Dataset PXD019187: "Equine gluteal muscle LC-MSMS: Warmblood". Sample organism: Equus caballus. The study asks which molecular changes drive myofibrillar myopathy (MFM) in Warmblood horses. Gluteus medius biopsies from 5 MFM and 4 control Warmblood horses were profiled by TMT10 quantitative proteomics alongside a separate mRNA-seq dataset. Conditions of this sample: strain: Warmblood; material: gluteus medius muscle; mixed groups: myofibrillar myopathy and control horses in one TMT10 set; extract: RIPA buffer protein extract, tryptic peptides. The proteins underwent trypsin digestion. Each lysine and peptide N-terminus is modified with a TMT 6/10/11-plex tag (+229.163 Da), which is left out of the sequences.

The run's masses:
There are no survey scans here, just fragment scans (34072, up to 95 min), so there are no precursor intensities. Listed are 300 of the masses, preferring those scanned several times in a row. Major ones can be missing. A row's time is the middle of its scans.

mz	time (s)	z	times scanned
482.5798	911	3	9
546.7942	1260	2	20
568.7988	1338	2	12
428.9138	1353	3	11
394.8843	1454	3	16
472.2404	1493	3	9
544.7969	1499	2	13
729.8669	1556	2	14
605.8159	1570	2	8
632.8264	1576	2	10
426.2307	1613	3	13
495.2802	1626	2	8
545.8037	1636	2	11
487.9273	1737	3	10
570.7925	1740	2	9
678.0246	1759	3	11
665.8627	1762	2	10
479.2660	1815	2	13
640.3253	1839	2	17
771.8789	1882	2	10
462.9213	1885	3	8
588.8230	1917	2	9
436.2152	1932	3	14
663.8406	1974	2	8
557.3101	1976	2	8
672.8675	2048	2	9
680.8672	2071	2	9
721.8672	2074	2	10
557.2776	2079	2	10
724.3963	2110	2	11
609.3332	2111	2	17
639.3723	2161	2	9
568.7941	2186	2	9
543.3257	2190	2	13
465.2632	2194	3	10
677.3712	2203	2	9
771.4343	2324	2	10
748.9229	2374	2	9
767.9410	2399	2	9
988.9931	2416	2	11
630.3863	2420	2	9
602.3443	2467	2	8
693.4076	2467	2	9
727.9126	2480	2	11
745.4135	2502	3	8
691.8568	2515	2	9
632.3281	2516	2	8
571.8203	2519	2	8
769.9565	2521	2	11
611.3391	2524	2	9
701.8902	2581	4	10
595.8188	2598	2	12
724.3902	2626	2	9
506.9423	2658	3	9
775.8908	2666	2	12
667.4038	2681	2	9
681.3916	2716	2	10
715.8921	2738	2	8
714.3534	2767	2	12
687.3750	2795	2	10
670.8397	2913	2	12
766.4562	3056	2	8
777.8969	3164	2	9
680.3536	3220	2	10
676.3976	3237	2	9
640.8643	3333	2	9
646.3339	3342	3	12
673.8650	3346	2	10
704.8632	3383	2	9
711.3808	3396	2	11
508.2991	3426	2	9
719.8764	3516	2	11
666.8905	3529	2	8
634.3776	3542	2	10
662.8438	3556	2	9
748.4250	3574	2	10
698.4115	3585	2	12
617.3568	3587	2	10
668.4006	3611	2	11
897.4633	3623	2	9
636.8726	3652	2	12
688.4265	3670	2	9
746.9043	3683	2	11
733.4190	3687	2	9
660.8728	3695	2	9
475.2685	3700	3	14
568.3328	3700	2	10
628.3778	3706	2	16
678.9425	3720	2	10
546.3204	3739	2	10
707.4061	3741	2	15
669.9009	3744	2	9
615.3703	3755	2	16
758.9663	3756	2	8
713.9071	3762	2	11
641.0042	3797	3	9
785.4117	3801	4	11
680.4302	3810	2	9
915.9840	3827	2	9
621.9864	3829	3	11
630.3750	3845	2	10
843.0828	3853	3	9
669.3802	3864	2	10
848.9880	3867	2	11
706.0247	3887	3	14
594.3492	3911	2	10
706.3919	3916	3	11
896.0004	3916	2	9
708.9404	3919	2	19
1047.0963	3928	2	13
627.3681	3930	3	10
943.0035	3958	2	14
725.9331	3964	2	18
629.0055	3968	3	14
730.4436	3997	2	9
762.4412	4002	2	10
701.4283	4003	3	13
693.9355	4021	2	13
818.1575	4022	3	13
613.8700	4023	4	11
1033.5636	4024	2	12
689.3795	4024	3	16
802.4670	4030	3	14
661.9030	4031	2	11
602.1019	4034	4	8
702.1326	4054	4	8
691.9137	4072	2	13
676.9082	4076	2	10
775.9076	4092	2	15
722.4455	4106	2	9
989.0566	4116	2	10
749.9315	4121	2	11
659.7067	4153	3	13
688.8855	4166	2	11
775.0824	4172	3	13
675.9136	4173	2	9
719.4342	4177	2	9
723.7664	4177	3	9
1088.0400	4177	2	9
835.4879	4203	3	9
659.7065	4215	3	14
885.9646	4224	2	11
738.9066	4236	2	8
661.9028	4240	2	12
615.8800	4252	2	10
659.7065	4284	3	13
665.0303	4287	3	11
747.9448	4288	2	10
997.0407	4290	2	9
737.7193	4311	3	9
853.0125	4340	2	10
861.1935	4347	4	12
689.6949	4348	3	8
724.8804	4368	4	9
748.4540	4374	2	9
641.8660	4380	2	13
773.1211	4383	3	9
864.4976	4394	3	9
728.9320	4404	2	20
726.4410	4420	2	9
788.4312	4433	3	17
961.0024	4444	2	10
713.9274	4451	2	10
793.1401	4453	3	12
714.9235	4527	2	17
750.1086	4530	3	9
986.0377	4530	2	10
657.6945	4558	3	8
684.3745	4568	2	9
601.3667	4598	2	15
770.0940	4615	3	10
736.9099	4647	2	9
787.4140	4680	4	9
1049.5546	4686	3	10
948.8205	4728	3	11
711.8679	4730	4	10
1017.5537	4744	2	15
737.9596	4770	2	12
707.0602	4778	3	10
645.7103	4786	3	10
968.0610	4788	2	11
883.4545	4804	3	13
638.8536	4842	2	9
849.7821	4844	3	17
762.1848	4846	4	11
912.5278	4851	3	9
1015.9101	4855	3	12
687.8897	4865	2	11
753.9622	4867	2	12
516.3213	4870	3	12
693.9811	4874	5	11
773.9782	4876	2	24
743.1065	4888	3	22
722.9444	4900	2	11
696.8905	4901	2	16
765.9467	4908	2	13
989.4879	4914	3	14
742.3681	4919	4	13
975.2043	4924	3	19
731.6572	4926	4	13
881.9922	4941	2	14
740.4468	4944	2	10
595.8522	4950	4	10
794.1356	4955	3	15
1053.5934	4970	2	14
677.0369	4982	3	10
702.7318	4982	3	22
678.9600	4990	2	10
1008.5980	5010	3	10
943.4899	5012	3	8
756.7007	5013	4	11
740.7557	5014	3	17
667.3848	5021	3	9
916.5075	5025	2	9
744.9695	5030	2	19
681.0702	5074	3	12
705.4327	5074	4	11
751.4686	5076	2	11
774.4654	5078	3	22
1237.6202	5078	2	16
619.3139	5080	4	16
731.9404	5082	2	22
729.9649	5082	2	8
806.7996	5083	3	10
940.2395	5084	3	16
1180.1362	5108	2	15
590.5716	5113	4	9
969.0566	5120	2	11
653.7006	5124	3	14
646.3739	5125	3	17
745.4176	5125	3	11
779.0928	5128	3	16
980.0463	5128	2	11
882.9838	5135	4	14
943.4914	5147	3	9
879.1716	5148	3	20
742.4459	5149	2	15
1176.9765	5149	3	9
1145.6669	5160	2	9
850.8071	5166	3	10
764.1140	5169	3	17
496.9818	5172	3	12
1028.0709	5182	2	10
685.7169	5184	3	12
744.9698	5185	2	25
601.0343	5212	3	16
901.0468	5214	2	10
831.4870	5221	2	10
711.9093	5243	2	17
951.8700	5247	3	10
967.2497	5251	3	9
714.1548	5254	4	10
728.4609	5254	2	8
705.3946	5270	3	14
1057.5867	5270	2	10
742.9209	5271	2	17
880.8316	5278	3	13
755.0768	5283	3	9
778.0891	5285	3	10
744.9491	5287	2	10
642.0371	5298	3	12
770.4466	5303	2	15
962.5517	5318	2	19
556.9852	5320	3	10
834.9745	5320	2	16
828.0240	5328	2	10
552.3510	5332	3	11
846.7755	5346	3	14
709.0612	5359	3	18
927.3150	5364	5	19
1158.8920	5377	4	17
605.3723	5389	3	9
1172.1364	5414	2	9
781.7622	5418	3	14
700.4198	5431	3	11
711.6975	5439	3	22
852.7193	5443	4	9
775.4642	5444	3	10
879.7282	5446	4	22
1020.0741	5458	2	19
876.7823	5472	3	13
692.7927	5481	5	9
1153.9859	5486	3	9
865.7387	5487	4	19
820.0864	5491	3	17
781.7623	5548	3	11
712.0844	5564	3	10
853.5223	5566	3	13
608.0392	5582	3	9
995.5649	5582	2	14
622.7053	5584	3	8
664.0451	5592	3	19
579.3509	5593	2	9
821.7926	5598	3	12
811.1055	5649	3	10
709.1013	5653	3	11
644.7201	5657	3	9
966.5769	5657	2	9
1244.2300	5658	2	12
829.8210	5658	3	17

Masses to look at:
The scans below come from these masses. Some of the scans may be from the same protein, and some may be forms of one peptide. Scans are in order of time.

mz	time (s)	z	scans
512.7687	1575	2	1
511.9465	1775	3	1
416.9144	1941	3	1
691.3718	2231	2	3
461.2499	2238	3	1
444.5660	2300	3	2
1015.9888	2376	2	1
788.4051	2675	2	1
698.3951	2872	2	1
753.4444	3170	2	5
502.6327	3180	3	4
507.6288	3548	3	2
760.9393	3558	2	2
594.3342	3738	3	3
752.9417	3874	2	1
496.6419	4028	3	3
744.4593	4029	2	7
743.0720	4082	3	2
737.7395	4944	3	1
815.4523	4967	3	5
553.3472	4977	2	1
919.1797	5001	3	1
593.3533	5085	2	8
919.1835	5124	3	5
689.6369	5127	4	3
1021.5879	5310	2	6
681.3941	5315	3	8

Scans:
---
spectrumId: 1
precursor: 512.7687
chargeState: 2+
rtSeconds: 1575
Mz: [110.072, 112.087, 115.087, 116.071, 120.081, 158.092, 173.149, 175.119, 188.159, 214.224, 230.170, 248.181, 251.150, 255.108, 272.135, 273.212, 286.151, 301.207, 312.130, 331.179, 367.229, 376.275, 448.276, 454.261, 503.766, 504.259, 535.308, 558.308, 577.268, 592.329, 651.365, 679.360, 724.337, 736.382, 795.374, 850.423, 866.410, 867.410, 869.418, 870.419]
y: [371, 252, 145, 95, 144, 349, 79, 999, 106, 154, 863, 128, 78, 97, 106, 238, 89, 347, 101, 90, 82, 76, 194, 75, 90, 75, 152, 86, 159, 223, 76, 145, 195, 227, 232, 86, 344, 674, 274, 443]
Candidates:
* AFSGSGNR - 0.99
Source protein: Ubiquitin recognition factor in ER-associated degradation protein 1 (UFD1, A0A9L0R782)
Annotated peaks: 175.119 = y1, 230.170 = cleaved tag, 158.092 = y1-NH3, 301.207 = b1, 112.087 = Imm-R-NH3, 273.212 = a1, 736.382 = b6, 592.329 = b4, 724.337 = y7, 448.276 = b2, 577.268 = y6, 535.308 = b3, 679.360 = b5, 120.081 = Imm-F, 272.135 = y2-NH3, 503.766 = parent-H2O++, 850.423 = b7, 651.365 = a5, 504.259 = parent-NH3++

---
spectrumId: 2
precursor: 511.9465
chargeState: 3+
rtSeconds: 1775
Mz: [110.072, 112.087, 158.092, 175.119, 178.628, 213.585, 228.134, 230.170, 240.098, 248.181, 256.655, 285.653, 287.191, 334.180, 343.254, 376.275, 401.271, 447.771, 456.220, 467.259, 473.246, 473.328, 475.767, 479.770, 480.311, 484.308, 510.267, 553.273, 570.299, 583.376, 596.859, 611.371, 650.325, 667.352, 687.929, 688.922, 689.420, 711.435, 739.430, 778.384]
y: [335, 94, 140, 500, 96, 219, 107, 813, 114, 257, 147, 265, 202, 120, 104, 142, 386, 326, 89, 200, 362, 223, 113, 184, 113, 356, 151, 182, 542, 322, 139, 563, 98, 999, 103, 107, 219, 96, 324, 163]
Candidates:
* GPQVQQPPPSNR - 0.99
Source protein: Protein transport protein SEC23 (SEC23A, A0A3Q2KZM7)
Annotated peaks: 667.352 = y6, 230.170 = cleaved tag, 611.371 = b4, 570.299 = y5, 175.119 = y1, 473.246 = y4, 484.308 = a3, 739.430 = b5, 583.376 = a4, 285.653 = y5++, 287.191 = b1, 553.273 = y5-NH3, 778.384 = y7-NH3, 158.092 = y1-NH3, 334.180 = y6++, 228.134 = int QV, 650.325 = y6-NH3, 711.435 = a5, 112.087 = Imm-R-NH3, 456.220 = y4-NH3

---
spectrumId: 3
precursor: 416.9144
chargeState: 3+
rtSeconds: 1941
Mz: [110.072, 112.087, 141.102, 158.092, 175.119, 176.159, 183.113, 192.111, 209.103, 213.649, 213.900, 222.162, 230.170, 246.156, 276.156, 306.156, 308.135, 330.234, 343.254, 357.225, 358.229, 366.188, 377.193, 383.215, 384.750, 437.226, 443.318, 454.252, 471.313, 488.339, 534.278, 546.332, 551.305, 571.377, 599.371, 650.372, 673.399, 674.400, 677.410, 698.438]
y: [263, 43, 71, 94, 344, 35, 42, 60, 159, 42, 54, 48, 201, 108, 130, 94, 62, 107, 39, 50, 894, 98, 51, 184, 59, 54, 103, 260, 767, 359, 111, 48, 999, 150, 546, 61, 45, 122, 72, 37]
Candidates:
* QLQVPAHAR - 0.99
Source protein: Complement factor B (CFB, A0A3Q2IDD2)
Annotated peaks: 551.305 = y5, 358.229 = b1, 471.313 = b2, 599.371 = b3, 175.119 = y1, 110.072 = Imm-H, 454.252 = y4, 230.170 = cleaved tag, 383.215 = y3, 209.103 = int AH, 571.377 = a3, 276.156 = y5++, 534.278 = y5-NH3, 246.156 = y2, 330.234 = a1, 443.318 = a2, 366.188 = y3-NH3, 158.092 = y1-NH3, 306.156 = int PAH, 650.372 = y6, 192.111 = y3++, 437.226 = y4-NH3, 377.193 = int PAHA, 112.087 = Imm-R-NH3, 698.438 = b4

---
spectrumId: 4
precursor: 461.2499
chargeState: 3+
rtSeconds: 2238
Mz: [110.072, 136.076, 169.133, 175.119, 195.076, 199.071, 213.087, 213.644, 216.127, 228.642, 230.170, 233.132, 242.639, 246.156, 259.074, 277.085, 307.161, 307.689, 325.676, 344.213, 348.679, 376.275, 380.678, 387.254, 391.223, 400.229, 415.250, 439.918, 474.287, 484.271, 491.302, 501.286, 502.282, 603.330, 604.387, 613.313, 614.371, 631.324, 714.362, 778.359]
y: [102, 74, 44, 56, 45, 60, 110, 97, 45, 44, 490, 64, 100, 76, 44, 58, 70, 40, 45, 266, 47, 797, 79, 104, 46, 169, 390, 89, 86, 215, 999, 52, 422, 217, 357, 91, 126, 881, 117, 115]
Candidates:
* NASEM(+15.99)IDK - 0.99
Source protein: ATP synthase subunit gamma (ATP5F1C, A0A3Q2HP00)
Annotated peaks: 491.302 = y2, 631.324 = b4, 376.275 = y1, 230.170 = cleaved tag, 502.282 = b3, 415.250 = b2, 604.387 = y3, 344.213 = b1, 603.330 = a4, 484.271 = b3-H2O, 714.362 = b5-CH4SO, 778.359 = b5, 387.254 = a2, 613.313 = b4-H2O, 439.918 = parent-CH4SO+++, 474.287 = a3, 246.156 = y2++, 277.085 = int EM(+15.99), 259.074 = int EM(+15.99)-H2O

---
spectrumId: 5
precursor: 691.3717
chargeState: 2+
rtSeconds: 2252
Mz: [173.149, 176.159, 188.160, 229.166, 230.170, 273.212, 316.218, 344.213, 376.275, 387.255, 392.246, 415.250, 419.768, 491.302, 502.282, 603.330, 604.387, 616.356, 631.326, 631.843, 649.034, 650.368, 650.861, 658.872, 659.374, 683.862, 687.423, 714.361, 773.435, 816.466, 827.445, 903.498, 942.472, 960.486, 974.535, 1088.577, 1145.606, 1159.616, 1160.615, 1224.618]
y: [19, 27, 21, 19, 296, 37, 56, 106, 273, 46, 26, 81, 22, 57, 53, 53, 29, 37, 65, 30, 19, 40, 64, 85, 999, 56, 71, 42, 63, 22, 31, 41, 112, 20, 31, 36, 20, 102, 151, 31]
The same neutral mass as scan 4, at another charge and at about the same time. The peaks in common include that scan's b1, b2, b3, b4, y1, y2 and y3.
Candidates:
* NASEM(+15.99)IDK - 0.99
Source protein: ATP synthase subunit gamma (ATP5F1C, A0A3Q2HP00)
Annotated peaks: 659.374 = parent-CH4SO++, 230.170 = cleaved tag, 376.275 = y1, 942.472 = b7-CH4SO, 344.213 = b1, 415.250 = b2, 687.423 = y4-CH4SO, 631.326 = b4, 491.302 = y2, 316.218 = a1, 502.282 = b3, 603.330 = a4, 387.255 = a2, 714.361 = b5-CH4SO, 903.498 = y6-CH4SO, 827.445 = b6-CH4SO, 974.535 = y7-CH4SO, 604.387 = y3, 816.466 = y5-CH4SO

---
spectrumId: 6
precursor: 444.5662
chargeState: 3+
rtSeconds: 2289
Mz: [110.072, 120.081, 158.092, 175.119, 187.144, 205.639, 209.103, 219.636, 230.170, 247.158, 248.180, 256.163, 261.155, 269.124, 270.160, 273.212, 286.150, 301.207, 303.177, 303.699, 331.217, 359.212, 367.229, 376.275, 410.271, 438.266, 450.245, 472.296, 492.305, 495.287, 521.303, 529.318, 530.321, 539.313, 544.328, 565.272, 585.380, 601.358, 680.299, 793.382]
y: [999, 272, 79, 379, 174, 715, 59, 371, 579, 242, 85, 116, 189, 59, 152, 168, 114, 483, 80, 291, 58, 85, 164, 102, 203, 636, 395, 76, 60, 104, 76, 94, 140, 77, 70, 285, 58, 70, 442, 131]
Candidates:
* AHTLDDFQR - 0.99
Source protein: Structural maintenance of chromosomes protein (SMC1A, A0A5F5PWV0)
Annotated peaks: 110.072 = Imm-H, 438.266 = b2, 230.170 = cleaved tag, 301.207 = b1, 680.299 = y5, 450.245 = y3, 175.119 = y1, 219.636 = b2++, 565.272 = y4, 120.081 = Imm-F, 410.271 = a2, 261.155 = b3-H2O++, 273.212 = a1, 270.160 = b3++, 793.382 = y6, 286.150 = y2-NH3, 303.177 = y2, 158.092 = y1-NH3, 539.313 = b3, 521.303 = b3-H2O

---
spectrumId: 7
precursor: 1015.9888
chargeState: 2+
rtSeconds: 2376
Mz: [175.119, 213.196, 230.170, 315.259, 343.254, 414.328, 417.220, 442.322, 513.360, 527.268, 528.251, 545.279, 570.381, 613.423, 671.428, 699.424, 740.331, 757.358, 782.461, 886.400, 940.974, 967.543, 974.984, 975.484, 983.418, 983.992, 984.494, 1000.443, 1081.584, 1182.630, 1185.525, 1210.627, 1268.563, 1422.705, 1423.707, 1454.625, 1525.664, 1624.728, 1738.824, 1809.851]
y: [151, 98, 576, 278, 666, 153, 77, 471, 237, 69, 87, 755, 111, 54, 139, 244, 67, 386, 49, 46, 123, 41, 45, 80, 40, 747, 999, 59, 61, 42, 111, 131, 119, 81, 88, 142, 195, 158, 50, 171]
Candidates:
* LVAGEM(+15.99)GQNEPDQGGQR - 0.99
Source protein: Structural maintenance of chromosomes protein (SMC1A, A0A5F5PWV0)
Annotated peaks: 984.494 = parent-CH4SO++ iso1, 545.279 = y5, 983.992 = parent-CH4SO++, 343.254 = b1, 230.170 = cleaved tag, 442.322 = b2, 757.358 = y7, 315.259 = a1, 699.424 = b5, 513.360 = b3, 1525.664 = y15-CH4SO, 1624.728 = y16-CH4SO, 414.328 = a2, 175.119 = y1, 1454.625 = y14-CH4SO, 671.428 = a5, 1210.627 = b10-CH4SO, 1268.563 = y12-CH4SO, 570.381 = b4, 1185.525 = y11, 1423.707 = b12-CH4SO iso1, 528.251 = y5-NH3, 1422.705 = b12-CH4SO, 417.220 = y4, 740.331 = y7-NH3, 1081.584 = b9-CH4SO, 1000.443 = y9, 782.461 = b6-CH4SO, 886.400 = y8, 967.543 = b8-CH4SO, 983.418 = y9-NH3

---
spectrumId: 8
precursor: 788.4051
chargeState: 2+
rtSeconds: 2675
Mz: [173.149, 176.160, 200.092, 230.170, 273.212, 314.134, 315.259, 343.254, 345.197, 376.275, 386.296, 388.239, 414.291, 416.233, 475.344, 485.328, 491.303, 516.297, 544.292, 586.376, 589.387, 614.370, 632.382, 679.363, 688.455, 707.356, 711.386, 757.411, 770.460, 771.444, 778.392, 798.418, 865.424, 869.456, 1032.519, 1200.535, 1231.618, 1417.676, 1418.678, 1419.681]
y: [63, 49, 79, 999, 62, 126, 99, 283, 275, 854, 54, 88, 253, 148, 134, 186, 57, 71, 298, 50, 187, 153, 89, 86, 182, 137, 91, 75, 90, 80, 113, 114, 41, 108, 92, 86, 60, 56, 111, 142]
Candidates:
* DAQYASGYDK - 0.99
Source protein: Complement factor B (CFB, A0A3Q2IDD2)
Annotated peaks: 230.170 = cleaved tag, 376.275 = y1, 544.292 = b3, 345.197 = b1, 416.233 = b2, 707.356 = b4, 798.418 = y5, 778.392 = b5, 869.456 = y6, 1032.519 = y7, 711.386 = y4, 388.239 = a2, 1200.535 = b9, 679.363 = a4, 516.297 = a3, 1231.618 = y9, 491.303 = y2, 865.424 = b6

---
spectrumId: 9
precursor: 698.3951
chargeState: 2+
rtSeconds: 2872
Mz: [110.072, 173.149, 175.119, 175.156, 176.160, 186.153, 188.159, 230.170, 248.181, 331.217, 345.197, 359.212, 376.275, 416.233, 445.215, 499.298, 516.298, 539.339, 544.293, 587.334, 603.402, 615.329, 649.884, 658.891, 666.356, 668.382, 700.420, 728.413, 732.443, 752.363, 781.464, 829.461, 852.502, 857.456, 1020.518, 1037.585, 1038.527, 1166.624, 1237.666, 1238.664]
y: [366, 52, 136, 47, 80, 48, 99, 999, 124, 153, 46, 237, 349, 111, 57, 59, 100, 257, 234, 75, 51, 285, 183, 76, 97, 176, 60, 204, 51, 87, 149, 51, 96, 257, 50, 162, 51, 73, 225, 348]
Candidates:
* EGQALEYK - 0.99
Source protein: Complement factor B (CFB, A0A3Q2IDD2)
Annotated peaks: 230.170 = cleaved tag, 376.275 = y1, 615.329 = b4, 539.339 = y2, 857.456 = b6, 359.212 = b1, 544.293 = b3, 728.413 = b5, 668.382 = y3, 1037.585 = y7, 331.217 = a1, 781.464 = y4, 416.233 = b2, 516.298 = a3, 852.502 = y5, 587.334 = a4, 700.420 = a5, 829.461 = a6, 1020.518 = b7

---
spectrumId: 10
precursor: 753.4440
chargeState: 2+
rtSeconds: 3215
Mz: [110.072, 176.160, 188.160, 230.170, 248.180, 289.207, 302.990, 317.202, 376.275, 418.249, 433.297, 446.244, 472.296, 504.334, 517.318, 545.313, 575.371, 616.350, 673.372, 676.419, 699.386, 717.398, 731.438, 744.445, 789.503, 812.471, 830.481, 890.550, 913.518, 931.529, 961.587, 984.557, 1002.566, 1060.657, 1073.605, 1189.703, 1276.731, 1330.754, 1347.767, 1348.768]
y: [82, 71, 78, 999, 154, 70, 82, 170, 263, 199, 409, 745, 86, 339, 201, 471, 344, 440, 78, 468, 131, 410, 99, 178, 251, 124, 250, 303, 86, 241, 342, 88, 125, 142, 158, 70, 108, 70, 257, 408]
Candidates:
* SEVATLTAAGK - 0.99
Source protein: ATP synthase subunit gamma (ATP5F1C, A0A3Q2HP00)
Annotated peaks: 230.170 = cleaved tag, 446.244 = b2, 545.313 = b3, 676.419 = y5, 616.350 = b4, 717.398 = b5, 433.297 = y2, 575.371 = y4, 961.587 = y8, 504.334 = y3, 890.550 = y7, 376.275 = y1, 789.503 = y6, 830.481 = b6, 931.529 = b7, 517.318 = a3, 418.249 = a2, 744.445 = parent-H2O++, 317.202 = b1, 1073.605 = b9, 1060.657 = y9, 699.386 = b5-H2O, 1002.566 = b8, 812.471 = b6-H2O, 984.557 = b8-H2O, 913.518 = b7-H2O, 472.296 = y8-H2O++, 289.207 = a1, 1189.703 = y10

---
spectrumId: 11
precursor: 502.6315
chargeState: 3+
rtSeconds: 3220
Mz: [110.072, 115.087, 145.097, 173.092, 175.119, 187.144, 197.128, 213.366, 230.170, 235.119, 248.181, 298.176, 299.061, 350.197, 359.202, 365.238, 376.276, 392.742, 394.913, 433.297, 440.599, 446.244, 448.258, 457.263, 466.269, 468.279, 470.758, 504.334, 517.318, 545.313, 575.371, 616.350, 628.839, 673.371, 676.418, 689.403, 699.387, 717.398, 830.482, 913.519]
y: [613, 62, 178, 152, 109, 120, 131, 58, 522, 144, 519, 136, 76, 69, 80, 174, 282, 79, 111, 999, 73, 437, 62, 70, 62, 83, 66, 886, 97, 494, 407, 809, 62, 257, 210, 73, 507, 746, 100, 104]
The same neutral mass as scan 10, at another charge and at about the same time. Recurring here: scan 10's b4, b5, b6, y1, y2, y3, y4 and y5.
Candidates:
* SEVATLTAAGK - 0.99
Source protein: ATP synthase subunit gamma (ATP5F1C, A0A3Q2HP00)
Annotated peaks: 433.297 = y2, 504.334 = y3, 616.350 = b4, 717.398 = b5, 230.170 = cleaved tag, 699.387 = b5-H2O, 545.313 = b3, 446.244 = b2, 575.371 = y4, 376.276 = y1, 676.418 = y5, 145.097 = int AT-CO, 173.092 = int AT, 913.519 = b7-H2O, 830.482 = b6, 517.318 = a3, 689.403 = a5

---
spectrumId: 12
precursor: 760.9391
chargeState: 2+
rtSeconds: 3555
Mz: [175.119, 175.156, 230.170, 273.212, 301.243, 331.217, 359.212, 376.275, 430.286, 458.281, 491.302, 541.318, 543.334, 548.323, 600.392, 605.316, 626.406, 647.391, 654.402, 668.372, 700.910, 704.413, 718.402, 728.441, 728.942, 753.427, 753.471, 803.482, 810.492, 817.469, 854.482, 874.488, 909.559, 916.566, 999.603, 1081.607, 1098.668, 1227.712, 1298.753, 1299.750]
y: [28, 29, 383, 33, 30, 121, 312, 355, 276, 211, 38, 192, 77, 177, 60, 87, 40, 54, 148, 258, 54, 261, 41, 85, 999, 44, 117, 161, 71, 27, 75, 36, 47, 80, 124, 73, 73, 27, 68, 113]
Candidates:
* EVM(+15.99)IVGVGDK - 0.99
Source protein: ATP synthase subunit gamma (ATP5F1C, A0A3Q2HP00)
Annotated peaks: 728.942 = parent-CH4SO++, 230.170 = cleaved tag, 376.275 = y1, 359.212 = b1, 430.286 = a2, 704.413 = y5, 458.281 = b2, 541.318 = b3-CH4SO, 548.323 = y3, 803.482 = y6, 654.402 = b4-CH4SO, 999.603 = y8-CH4SO, 331.217 = a1, 753.471 = b5-CH4SO, 605.316 = b3, 916.566 = y7, 1098.668 = y9-CH4SO, 1081.607 = b9-CH4SO, 810.492 = b6-CH4SO, 647.391 = y4, 909.559 = b7-CH4SO, 718.402 = b4, 491.302 = y2, 874.488 = b6, 817.469 = b5

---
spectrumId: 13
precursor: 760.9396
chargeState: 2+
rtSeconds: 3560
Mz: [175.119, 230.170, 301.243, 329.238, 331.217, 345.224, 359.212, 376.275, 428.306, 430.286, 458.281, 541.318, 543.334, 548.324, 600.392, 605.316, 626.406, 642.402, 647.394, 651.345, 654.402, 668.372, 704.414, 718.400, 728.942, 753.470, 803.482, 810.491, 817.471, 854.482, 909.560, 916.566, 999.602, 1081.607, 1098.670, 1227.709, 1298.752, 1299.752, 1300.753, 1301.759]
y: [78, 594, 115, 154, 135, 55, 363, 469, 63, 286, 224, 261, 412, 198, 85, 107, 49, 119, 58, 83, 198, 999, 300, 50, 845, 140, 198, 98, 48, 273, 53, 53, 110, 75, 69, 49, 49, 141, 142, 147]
Same precursor as scan 12 and at about the same time. Recurring here: scan 12's b4, b5, y1, y3, y4, y5, y6 and y7.
Candidates:
* EVM(+15.99)IVGVGDK - 0.99
Source protein: ATP synthase subunit gamma (ATP5F1C, A0A3Q2HP00)
Annotated peaks: 728.942 = parent-CH4SO++, 230.170 = cleaved tag, 376.275 = y1, 359.212 = b1, 704.414 = y5, 430.286 = a2, 541.318 = b3-CH4SO, 458.281 = b2, 803.482 = y6, 548.324 = y3, 654.402 = b4-CH4SO, 753.470 = b5-CH4SO, 331.217 = a1, 999.602 = y8-CH4SO, 605.316 = b3, 810.491 = b6-CH4SO, 1081.607 = b9-CH4SO, 1098.670 = y9-CH4SO, 647.394 = y4, 909.560 = b7-CH4SO, 916.566 = y7, 718.400 = b4, 817.471 = b5
Likely also present: VVDVPDPPEAVR (2+, m/z 761.42): 175.119 = y1, 345.224 = y3, 428.306 = b2, 543.334 = b3, 642.402 = b4, 668.372 = y6, 854.482 = b6

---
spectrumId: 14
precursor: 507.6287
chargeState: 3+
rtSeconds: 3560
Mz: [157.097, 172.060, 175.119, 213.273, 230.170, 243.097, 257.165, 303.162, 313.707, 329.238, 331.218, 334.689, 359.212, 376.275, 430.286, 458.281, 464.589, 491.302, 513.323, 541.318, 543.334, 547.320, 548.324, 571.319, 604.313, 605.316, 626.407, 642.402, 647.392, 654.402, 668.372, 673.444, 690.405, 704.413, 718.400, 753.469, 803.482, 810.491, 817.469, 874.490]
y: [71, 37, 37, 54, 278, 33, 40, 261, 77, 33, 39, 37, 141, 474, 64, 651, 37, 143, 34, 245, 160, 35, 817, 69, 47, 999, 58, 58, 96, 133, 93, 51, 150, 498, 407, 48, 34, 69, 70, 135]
The same neutral mass as scan 13, at another charge and at about the same time. Shared peaks include scan 13's b3, b4, b5, y1, y3, y4, y5 and y6.
Candidates:
* EVM(+15.99)IVGVGDK - 0.99
Source protein: ATP synthase subunit gamma (ATP5F1C, A0A3Q2HP00)
Annotated peaks: 605.316 = b3, 548.324 = y3, 458.281 = b2, 704.413 = y5, 376.275 = y1, 718.400 = b4, 230.170 = cleaved tag, 541.318 = b3-CH4SO, 690.405 = a4, 491.302 = y2, 359.212 = b1, 874.490 = b6, 654.402 = b4-CH4SO, 647.392 = y4, 157.097 = int VG, 817.469 = b5, 810.491 = b6-CH4SO, 430.286 = a2, 753.469 = b5-CH4SO, 331.218 = a1, 803.482 = y6
Likely also present: VVDVPDPPEAVR (3+, m/z 507.95): 175.119 = y1, 543.334 = b3, 571.319 = y5, 642.402 = b4, 668.372 = y6

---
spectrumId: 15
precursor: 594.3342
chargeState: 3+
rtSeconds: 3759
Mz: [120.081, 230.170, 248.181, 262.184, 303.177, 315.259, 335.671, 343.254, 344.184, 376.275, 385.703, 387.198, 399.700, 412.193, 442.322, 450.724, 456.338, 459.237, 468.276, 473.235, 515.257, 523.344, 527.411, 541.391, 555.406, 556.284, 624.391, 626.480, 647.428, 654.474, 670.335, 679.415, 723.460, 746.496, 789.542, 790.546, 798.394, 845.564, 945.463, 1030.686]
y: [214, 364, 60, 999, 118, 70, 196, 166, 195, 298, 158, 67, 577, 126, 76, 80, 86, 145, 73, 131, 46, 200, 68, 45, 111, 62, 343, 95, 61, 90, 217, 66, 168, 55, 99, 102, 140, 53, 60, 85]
Candidates:
* THSDQFLVTFK - 0.99
Source protein: ATP synthase subunit gamma (ATP5F1C, A0A3Q2HP00)
Annotated peaks: 399.700 = b5++, 230.170 = cleaved tag, 624.391 = y3, 376.275 = y1, 670.335 = b4, 120.081 = Imm-F, 523.344 = y2, 335.671 = b4++, 723.460 = y4, 798.394 = b5, 473.235 = b6++, 468.276 = b2, 945.463 = b6

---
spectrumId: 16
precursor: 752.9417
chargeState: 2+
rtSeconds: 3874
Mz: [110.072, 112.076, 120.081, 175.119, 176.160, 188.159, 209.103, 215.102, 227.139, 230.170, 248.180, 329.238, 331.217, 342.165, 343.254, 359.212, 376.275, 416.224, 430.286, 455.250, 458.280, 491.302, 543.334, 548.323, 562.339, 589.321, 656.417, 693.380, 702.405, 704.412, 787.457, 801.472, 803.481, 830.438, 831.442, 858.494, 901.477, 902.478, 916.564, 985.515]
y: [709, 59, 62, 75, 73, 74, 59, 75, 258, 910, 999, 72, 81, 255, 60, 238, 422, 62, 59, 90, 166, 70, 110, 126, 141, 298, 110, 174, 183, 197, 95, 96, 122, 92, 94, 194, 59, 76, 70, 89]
Compared with scan 12, the neutral mass is about 15.99 Da lighter. Shared peaks include that scan's b1, b2, y1, y2, y3, y5, y6 and y7. Shifted by that mass: that scan's b3 to 589.321, b4 to 702.405, b5 to 801.472, b6 to 858.494.
Candidates:
* EVMIVGVGDK - 0.99
Source protein: ATP synthase subunit gamma (ATP5F1C, A0A3Q2HP00)
Annotated peaks: 230.170 = cleaved tag, 376.275 = y1, 589.321 = b3, 359.212 = b1, 704.412 = y5, 858.494 = b6, 702.405 = b4, 458.280 = b2, 548.323 = y3, 803.481 = y6, 801.472 = b5, 331.217 = a1, 491.302 = y2, 916.564 = y7, 430.286 = a2

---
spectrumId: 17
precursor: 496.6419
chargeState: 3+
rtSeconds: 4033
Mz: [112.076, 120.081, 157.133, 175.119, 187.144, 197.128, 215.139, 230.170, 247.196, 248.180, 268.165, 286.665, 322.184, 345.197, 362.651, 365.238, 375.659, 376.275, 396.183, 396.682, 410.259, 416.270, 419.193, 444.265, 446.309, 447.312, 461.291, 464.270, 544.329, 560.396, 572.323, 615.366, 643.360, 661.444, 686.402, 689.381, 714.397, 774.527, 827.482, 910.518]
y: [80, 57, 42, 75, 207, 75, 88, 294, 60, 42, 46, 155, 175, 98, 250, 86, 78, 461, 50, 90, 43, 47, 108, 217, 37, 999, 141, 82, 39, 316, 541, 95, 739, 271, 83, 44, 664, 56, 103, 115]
Candidates:
* DVQAALTLAK - 0.99
Source protein: Structural maintenance of chromosomes protein (SMC1A, A0A5F5PWV0)
Annotated peaks: 447.312 = y2, 643.360 = b4, 714.397 = b5, 572.323 = b3, 376.275 = y1, 560.396 = y3, 230.170 = cleaved tag, 661.444 = y4, 444.265 = b2, 187.144 = int LT-CO, 910.518 = b7-H2O, 827.482 = b6, 345.197 = b1, 615.366 = a4, 215.139 = int LT, 686.402 = a5, 197.128 = int LT-H2O, 774.527 = y5, 416.270 = a2, 544.329 = a3

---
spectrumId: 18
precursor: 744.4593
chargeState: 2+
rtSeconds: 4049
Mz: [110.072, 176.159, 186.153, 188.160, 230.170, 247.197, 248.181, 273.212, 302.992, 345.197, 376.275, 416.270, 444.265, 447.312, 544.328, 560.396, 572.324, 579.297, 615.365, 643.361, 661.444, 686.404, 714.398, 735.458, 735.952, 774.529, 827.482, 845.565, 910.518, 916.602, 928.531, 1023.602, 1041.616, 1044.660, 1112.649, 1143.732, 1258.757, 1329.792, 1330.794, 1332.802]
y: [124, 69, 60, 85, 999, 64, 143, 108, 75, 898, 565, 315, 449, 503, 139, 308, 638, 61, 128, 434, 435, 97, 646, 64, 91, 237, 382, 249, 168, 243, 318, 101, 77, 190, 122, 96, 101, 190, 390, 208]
The same neutral mass as scan 17, at another charge and at about the same time. Recurring here: that scan's b4, b5, b6, y1, y2, y3, y4 and y5.
Candidates:
* DVQAALTLAK - 0.99
Source protein: Structural maintenance of chromosomes protein (SMC1A, A0A5F5PWV0)
Annotated peaks: 230.170 = cleaved tag, 345.197 = b1, 714.398 = b5, 572.324 = b3, 376.275 = y1, 447.312 = y2, 444.265 = b2, 661.444 = y4, 643.361 = b4, 827.482 = b6, 928.531 = b7, 416.270 = a2, 560.396 = y3, 845.565 = y6, 916.602 = y7, 774.529 = y5, 1044.660 = y8, 910.518 = b7-H2O, 544.328 = a3, 615.365 = a4, 1112.649 = b9, 1023.602 = b8-H2O, 686.404 = a5, 1143.732 = y9, 735.952 = parent-NH3++, 1041.616 = b8, 735.458 = parent-H2O++

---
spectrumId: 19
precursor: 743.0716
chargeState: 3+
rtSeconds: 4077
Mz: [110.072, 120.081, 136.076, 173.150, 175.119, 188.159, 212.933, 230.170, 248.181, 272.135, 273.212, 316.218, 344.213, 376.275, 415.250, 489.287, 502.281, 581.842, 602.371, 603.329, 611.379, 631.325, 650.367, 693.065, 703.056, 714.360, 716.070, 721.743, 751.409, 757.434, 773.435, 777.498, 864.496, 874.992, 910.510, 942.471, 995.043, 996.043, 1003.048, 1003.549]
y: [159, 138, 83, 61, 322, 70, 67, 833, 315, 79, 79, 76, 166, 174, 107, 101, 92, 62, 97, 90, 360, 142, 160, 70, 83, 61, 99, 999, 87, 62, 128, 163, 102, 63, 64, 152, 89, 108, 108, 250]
Compared with scan 5, the neutral mass is about 845.46 Da heavier. The peaks in common include scan 5's b1, b2, b3 and b4.
Candidates:
* NASEM(+15.99)IDKLTLTFNR - 0.99
Source protein: ATP synthase subunit gamma (ATP5F1C, A0A3Q2HP00)
Annotated peaks: 721.743 = parent-CH4SO+++, 230.170 = cleaved tag, 611.379 = y8++, 175.119 = y1, 344.213 = b1, 650.367 = y5, 942.471 = b7-CH4SO, 631.325 = b4, 120.081 = Imm-F, 415.250 = b2, 864.496 = y7, 602.371 = y8-H2O++, 502.281 = b3, 603.329 = a4, 751.409 = y6, 272.135 = y2-NH3, 316.218 = a1, 714.360 = b5-CH4SO

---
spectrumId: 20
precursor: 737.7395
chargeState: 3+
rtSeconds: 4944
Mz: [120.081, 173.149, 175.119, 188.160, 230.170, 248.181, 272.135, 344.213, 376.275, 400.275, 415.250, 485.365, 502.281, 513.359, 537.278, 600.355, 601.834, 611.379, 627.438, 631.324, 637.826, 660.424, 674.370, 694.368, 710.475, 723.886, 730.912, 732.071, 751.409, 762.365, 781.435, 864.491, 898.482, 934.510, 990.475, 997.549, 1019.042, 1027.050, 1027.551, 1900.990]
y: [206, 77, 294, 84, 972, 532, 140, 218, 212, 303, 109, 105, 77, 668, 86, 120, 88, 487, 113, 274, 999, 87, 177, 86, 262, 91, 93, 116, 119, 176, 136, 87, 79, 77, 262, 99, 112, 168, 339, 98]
Compared with scan 19, this peptide measures about 16.00 Da lighter. Recurring here: scan 19's b1, b2, b3, b4, y1, y6, y7 and y8++.
Candidates:
* NASEMIDKLTLTFNR - 0.99
Source protein: ATP synthase subunit gamma (ATP5F1C, A0A3Q2HP00)
Annotated peaks: 230.170 = cleaved tag, 611.379 = y8++, 175.119 = y1, 631.324 = b4, 990.475 = b7, 344.213 = b1, 120.081 = Imm-F, 674.370 = b8++, 762.365 = b5, 272.135 = y2-NH3, 781.435 = b10++, 751.409 = y6, 732.071 = parent-NH3+++, 415.250 = b2, 730.912 = b9++, 864.491 = y7, 537.278 = y4, 502.281 = b3, 934.510 = y14++

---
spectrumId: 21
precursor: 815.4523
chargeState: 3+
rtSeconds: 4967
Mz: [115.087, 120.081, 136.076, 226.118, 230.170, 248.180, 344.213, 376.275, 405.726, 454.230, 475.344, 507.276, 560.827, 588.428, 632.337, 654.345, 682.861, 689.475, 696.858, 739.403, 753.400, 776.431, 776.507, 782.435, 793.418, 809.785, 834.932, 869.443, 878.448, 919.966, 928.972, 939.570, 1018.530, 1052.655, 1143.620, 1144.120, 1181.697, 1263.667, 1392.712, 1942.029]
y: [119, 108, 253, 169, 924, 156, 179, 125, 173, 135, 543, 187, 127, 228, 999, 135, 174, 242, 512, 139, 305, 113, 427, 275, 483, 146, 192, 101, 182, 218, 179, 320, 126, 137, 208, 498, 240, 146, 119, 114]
Candidates:
* NYFRPQIDELYSTIKV - 0.99
Source protein: Long-chain-fatty-acid--CoA ligase (ACSL1, A0A9L0S9A9)
Annotated peaks: 632.337 = b8++, 230.170 = cleaved tag, 475.344 = y2, 696.858 = b9++, 793.418 = b4-NH3, 776.507 = y5, 939.570 = y6, 753.400 = b10++, 136.076 = Imm-Y, 689.475 = y4, 1181.697 = y8, 588.428 = y3, 919.966 = b13-H2O++, 834.932 = b11++, 507.276 = b2, 878.448 = b12++, 344.213 = b1, 928.972 = b13++, 405.726 = b4++, 226.118 = int PQ, 809.785 = parent-NH3+++, 1263.667 = b8, 1052.655 = y7, 654.345 = b3, 454.230 = int PQID, 1018.530 = b6-NH3, 1392.712 = b9, 120.081 = Imm-F, 869.443 = b12-H2O++

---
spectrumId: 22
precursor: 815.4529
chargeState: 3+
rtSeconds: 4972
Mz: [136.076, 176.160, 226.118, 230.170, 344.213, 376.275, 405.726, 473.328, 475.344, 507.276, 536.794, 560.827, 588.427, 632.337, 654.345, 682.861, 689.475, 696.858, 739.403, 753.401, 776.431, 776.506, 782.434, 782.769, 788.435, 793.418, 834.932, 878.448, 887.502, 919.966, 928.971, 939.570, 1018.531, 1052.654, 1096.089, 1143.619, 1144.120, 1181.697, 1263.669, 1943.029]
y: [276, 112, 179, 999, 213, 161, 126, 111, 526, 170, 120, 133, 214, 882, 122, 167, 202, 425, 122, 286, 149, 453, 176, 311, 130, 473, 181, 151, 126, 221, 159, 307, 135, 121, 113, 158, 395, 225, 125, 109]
The same precursor as scan 21 and at about the same time. Shared peaks include scan 21's b13++, y2, y3, y4, y5, y6, y7 and y8.
Candidates:
* NYFRPQIDELYSTIKV - 0.99
Source protein: Long-chain-fatty-acid--CoA ligase (ACSL1, A0A9L0S9A9)
Annotated peaks: 230.170 = cleaved tag, 632.337 = b8++, 475.344 = y2, 793.418 = b4-NH3, 776.506 = y5, 696.858 = b9++, 939.570 = y6, 753.401 = b10++, 136.076 = Imm-Y, 1181.697 = y8, 919.966 = b13-H2O++, 588.427 = y3, 344.213 = b1, 689.475 = y4, 834.932 = b11++, 226.118 = int PQ, 507.276 = b2, 928.971 = b13++, 878.448 = b12++, 1018.531 = b6-NH3, 405.726 = b4++, 887.502 = y13-NH3++, 1263.669 = b8, 654.345 = b3, 1052.654 = y7

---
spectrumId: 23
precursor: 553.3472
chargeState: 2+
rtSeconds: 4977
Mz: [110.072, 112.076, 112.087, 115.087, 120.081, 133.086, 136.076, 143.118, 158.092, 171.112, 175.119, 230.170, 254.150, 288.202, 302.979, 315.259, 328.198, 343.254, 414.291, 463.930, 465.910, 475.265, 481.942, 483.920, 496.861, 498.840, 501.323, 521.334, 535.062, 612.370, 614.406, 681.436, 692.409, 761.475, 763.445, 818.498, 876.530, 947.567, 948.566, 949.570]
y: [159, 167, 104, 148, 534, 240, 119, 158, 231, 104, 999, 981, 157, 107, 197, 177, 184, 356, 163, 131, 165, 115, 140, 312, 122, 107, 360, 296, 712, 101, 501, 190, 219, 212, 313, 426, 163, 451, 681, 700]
Candidates:
* LASLFGIR - 0.99
Source protein: Coagulation factor V (F5, F7DZ01)
Annotated peaks: 175.119 = y1, 230.170 = cleaved tag, 120.081 = Imm-F, 614.406 = b4, 818.498 = b6, 501.323 = b3, 343.254 = b1, 763.445 = y7, 158.092 = y1-NH3, 692.409 = y6, 761.475 = b5, 328.198 = y3-NH3, 315.259 = a1, 414.291 = b2, 143.118 = int GI-CO, 475.265 = y4-NH3, 288.202 = y2, 112.087 = Imm-R-NH3, 171.112 = int GI

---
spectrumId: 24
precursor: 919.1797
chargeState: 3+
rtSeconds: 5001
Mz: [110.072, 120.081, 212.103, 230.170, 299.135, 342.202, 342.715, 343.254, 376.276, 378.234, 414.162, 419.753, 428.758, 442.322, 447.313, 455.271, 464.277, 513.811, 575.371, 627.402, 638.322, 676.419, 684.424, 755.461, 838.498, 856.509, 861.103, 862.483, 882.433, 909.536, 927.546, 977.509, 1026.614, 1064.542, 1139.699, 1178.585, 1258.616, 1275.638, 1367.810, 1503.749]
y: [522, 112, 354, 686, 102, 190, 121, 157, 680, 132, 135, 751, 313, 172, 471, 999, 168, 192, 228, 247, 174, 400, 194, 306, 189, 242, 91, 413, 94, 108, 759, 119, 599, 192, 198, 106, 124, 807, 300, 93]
Candidates:
* LVGQGATAVLLDLPNSDGETQAK - 0.99
Source protein: Structural maintenance of chromosomes protein (SMC1A, A0A5F5PWV0)
Annotated peaks: 1275.638 = y10, 927.546 = b8, 230.170 = cleaved tag, 376.276 = y1, 1026.614 = b9, 447.313 = y2, 862.483 = y6, 676.419 = y4, 212.103 = int PN, 755.461 = b6, 1367.810 = b12, 627.402 = b4, 856.509 = b7, 575.371 = y3, 1139.699 = b10, 684.424 = b5, 1064.542 = y8, 342.202 = int LLD, 838.498 = b7-H2O, 638.322 = y10++, 442.322 = b2, 343.254 = b1, 414.162 = int PNSD, 1258.616 = y10-NH3, 977.509 = y7, 909.536 = b8-H2O, 1178.585 = y9, 299.135 = int PNS, 1503.749 = y12

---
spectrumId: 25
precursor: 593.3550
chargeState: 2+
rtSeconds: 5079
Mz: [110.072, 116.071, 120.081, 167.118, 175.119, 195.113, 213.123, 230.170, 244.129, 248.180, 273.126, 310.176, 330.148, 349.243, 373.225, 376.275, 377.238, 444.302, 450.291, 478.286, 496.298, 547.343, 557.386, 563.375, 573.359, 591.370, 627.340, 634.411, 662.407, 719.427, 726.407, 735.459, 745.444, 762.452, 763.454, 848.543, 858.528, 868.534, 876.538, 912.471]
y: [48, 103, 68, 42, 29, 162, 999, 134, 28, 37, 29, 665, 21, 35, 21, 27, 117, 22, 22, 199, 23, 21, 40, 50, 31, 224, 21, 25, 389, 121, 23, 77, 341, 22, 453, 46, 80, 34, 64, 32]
Candidates:
* FTIATLPPP - 0.99
Source protein: Proteasome subunit beta (PSMB6, F6W2I4)
Annotated peaks: 213.123 = y2, 310.176 = y3, 763.454 = b5, 662.407 = b4, 745.444 = b5-H2O, 591.370 = b3, 478.286 = b2, 195.113 = y2-H2O, 230.170 = cleaved tag, 377.238 = b1, 116.071 = y1, 858.528 = b6-H2O, 735.459 = a5, 120.081 = Imm-F, 876.538 = b6, 563.375 = a3, 848.543 = a6, 349.243 = a1, 573.359 = b3-H2O, 634.411 = a4, 450.291 = a2

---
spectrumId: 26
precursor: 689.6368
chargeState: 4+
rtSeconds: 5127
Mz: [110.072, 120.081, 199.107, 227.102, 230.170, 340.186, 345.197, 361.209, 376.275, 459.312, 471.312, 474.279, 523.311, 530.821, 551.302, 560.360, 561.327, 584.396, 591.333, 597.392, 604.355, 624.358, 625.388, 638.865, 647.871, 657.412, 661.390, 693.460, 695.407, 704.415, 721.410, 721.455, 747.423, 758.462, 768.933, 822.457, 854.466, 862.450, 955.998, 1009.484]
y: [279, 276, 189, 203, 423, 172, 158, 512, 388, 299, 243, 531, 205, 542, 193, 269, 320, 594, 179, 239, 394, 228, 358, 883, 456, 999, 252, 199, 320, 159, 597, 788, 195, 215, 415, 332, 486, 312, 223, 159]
Candidates:
* GIALHPELFSIENGLLTPTM(+15.99)K - 0.99
Source protein: Long-chain-fatty-acid--CoA ligase (ACSL1, A0A9L0S9A9)
Annotated peaks: 657.412 = y4-CH4SO, 638.865 = b10-H2O++, 721.455 = b5, 721.410 = y4, 584.396 = b4, 530.821 = b8++, 474.279 = b7++, 361.209 = y4++, 854.466 = b14++, 647.871 = b10++, 230.170 = cleaved tag, 768.933 = b12++, 604.355 = b9++, 376.275 = y1, 822.457 = y5, 695.407 = b11-H2O++, 459.312 = y2-CH4SO, 110.072 = Imm-H, 120.081 = Imm-F, 560.360 = y3-CH4SO, 471.312 = b3, 624.358 = y3, 758.462 = y5-CH4SO, 523.311 = y2, 227.102 = int PE, 693.460 = a5, 199.107 = int TP, 340.186 = int PEL, 704.415 = b11++

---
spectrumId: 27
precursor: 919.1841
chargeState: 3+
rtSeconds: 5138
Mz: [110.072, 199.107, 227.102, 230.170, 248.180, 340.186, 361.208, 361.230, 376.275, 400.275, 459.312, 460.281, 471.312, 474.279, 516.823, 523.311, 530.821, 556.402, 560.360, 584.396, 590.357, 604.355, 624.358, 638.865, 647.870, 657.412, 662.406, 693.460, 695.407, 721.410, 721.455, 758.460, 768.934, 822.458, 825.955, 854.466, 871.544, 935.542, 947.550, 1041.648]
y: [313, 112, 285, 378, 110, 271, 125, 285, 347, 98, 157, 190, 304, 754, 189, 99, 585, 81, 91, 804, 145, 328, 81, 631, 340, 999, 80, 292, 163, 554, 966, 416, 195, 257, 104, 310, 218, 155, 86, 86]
Same neutral mass as scan 26, at another charge and at about the same time. Recurring here: scan 26's b12++, b14++, y1, y2, y3, y4, y4++ and y5.
Candidates:
* GIALHPELFSIENGLLTPTM(+15.99)K - 0.99
Source protein: Long-chain-fatty-acid--CoA ligase (ACSL1, A0A9L0S9A9)
Annotated peaks: 657.412 = y4-CH4SO, 721.455 = b5, 584.396 = b4, 474.279 = b7++, 638.865 = b10-H2O++, 530.821 = b8++, 721.410 = y4, 758.460 = y5-CH4SO, 230.170 = cleaved tag, 376.275 = y1, 647.870 = b10++, 604.355 = b9++, 110.072 = Imm-H, 854.466 = b14++, 471.312 = b3, 693.460 = a5, 227.102 = int PE, 361.230 = b5++, 340.186 = int PEL, 822.458 = y5, 871.544 = y6-CH4SO, 768.934 = b12++, 695.407 = b11-H2O++, 459.312 = y2-CH4SO, 935.542 = y6, 361.208 = y4++, 199.107 = int TP, 825.955 = b13++, 523.311 = y2, 400.275 = b2, 560.360 = y3-CH4SO, 947.550 = b7, 1041.648 = y8-CH4SO, 556.402 = a4, 624.358 = y3

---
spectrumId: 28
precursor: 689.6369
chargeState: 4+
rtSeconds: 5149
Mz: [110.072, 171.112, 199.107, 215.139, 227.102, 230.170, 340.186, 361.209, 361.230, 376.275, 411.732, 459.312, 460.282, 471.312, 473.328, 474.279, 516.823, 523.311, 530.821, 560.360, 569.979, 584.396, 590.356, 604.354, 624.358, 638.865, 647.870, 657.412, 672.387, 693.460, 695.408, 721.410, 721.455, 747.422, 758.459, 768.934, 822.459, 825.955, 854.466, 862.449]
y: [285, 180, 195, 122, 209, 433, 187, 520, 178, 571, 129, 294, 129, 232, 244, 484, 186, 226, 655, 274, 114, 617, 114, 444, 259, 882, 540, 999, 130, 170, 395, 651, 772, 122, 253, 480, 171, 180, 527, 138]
Same precursor as scan 26 and at about the same time. Recurring here: that scan's b12++, b14++, y1, y2, y3, y4, y4++ and y5.
Candidates:
* GIALHPELFSIENGLLTPTM(+15.99)K - 0.99
Source protein: Long-chain-fatty-acid--CoA ligase (ACSL1, A0A9L0S9A9)
Annotated peaks: 657.412 = y4-CH4SO, 638.865 = b10-H2O++, 721.455 = b5, 530.821 = b8++, 721.410 = y4, 584.396 = b4, 376.275 = y1, 647.870 = b10++, 854.466 = b14++, 361.209 = y4++, 474.279 = b7++, 768.934 = b12++, 604.354 = b9++, 230.170 = cleaved tag, 695.408 = b11-H2O++, 459.312 = y2-CH4SO, 110.072 = Imm-H, 560.360 = y3-CH4SO, 624.358 = y3, 758.459 = y5-CH4SO, 471.312 = b3, 523.311 = y2, 227.102 = int PE, 199.107 = int TP, 340.186 = int PEL, 171.112 = int GL, 825.955 = b13++, 361.230 = b5++, 822.459 = y5, 693.460 = a5, 411.732 = y5++, 215.139 = int LT

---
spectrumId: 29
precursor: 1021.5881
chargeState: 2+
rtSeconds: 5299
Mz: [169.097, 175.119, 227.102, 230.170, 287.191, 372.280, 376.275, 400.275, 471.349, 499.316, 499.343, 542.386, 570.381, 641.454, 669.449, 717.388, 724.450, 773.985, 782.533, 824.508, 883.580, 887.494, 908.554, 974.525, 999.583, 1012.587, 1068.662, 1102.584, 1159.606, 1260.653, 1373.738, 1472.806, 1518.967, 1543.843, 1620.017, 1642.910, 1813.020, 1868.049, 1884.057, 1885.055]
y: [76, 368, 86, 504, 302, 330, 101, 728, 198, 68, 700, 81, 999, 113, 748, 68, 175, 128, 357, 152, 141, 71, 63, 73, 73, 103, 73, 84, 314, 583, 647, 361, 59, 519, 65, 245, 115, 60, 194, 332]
Candidates:
* GLVAVITGGASGLGLATAER - 0.99
Source protein: Structural maintenance of chromosomes protein (SMC1A, A0A5F5PWV0)
Annotated peaks: 570.381 = b4, 669.449 = b5, 400.275 = b2, 499.343 = b3, 1373.738 = y15, 1260.653 = y14, 1543.843 = y17, 230.170 = cleaved tag, 175.119 = y1, 1472.806 = y16, 782.533 = b6, 372.280 = a2, 1159.606 = y13, 287.191 = b1, 1642.910 = y18, 471.349 = a3, 883.580 = b7, 641.454 = a5, 1012.587 = parent-H2O++, 1102.584 = y12, 542.386 = a4, 974.525 = y10, 1068.662 = b10, 887.494 = y9, 717.388 = y7

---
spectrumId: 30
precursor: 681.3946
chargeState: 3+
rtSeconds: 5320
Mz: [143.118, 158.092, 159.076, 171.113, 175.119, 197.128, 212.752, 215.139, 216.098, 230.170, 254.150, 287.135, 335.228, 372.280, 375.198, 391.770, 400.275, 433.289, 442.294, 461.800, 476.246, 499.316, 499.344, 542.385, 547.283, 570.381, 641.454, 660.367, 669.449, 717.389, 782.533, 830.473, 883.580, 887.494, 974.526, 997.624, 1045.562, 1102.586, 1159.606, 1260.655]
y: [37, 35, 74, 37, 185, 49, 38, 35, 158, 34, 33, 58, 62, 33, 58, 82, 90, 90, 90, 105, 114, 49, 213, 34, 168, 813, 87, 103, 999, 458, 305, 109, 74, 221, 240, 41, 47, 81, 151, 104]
The same neutral mass as scan 29, in a different charge state and at about the same time. Shared peaks include scan 29's b7, y1, y7, y9, y10, y12, y13 and y14.
Candidates:
* GLVAVITGGASGLGLATAER - 0.99
Source protein: Structural maintenance of chromosomes protein (SMC1A, A0A5F5PWV0)
Annotated peaks: 669.449 = b5, 570.381 = b4, 717.389 = y7, 782.533 = b6, 974.526 = y10, 887.494 = y9, 499.344 = b3, 175.119 = y1, 547.283 = y5, 216.098 = int TGG, 1159.606 = y13, 476.246 = y4, 830.473 = y8, 1260.655 = y14, 660.367 = y6, 400.275 = b2, 641.454 = a5, 1102.586 = y12, 159.076 = int TG, 883.580 = b7, 287.135 = y2-NH3, 375.198 = y3, 197.128 = int IT-H2O, 1045.562 = y11, 997.624 = b9, 143.118 = int VA-CO, 171.113 = int VA, 158.092 = y1-NH3, 215.139 = int IT, 542.385 = a4, 230.170 = cleaved tag, 372.280 = a2

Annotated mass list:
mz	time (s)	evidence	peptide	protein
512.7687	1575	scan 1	AFSGSGNR	UFD1
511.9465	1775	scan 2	GPQVQQPPPSNR	SEC23A
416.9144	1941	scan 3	QLQVPAHAR	CFB
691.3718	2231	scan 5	NASEM(+15.99)IDK	ATP5F1C
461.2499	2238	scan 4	NASEM(+15.99)IDK	ATP5F1C
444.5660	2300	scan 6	AHTLDDFQR	SMC1A
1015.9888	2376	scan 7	LVAGEM(+15.99)GQNEPDQGGQR	SMC1A
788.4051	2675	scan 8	DAQYASGYDK	CFB
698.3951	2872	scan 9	EGQALEYK	CFB
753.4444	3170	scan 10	SEVATLTAAGK	ATP5F1C
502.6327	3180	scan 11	SEVATLTAAGK	ATP5F1C
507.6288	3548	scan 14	EVM(+15.99)IVGVGDK	ATP5F1C
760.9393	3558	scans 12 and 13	EVM(+15.99)IVGVGDK	ATP5F1C
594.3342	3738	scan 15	THSDQFLVTFK	ATP5F1C
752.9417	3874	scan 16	EVMIVGVGDK	ATP5F1C
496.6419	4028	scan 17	DVQAALTLAK	SMC1A
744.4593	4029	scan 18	DVQAALTLAK	SMC1A
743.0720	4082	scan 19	NASEM(+15.99)IDKLTLTFNR	ATP5F1C
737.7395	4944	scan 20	NASEMIDKLTLTFNR	ATP5F1C
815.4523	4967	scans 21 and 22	NYFRPQIDELYSTIKV	ACSL1
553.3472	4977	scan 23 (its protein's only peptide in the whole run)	LASLFGIR	Coagulation factor V (F7DZ01) (rests on one peptide)
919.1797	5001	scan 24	LVGQGATAVLLDLPNSDGETQAK	SMC1A
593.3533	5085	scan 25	FTIATLPPP	PSMB6
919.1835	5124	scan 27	GIALHPELFSIENGLLTPTM(+15.99)K	ACSL1
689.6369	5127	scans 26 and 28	GIALHPELFSIENGLLTPTM(+15.99)K	ACSL1
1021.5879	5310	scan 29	GLVAVITGGASGLGLATAER	SMC1A
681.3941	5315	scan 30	GLVAVITGGASGLGLATAER	SMC1A

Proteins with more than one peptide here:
- Scans 3, 8 and 9: 3 peptides of Complement factor B (CFB, A0A3Q2IDD2). These scans cover residues 54-61, 663-672 and 735-743 of its 768 residues.
- Scans 4, 5, 10, 11, 12, 13, 14, 15, 16, 19 and 20: 5 peptides of ATP synthase subunit gamma (ATP5F1C, A0A3Q2HP00). These scans cover residues 156-176, 184-194 and 303-317 of its 338 residues.
- Scans 6, 7, 17, 18, 24, 29 and 30: 5 peptides of Structural maintenance of chromosomes protein (SMC1A, A0A5F5PWV0). These scans cover residues 10-52, 70-79, 108-116 and 131-147 of its 1395 residues.
- Scans 21, 22, 26, 27 and 28: 2 peptides of Long-chain-fatty-acid--CoA ligase (ACSL1, A0A9L0S9A9). These scans cover residues 697-717 and 725-740 of its 740 residues.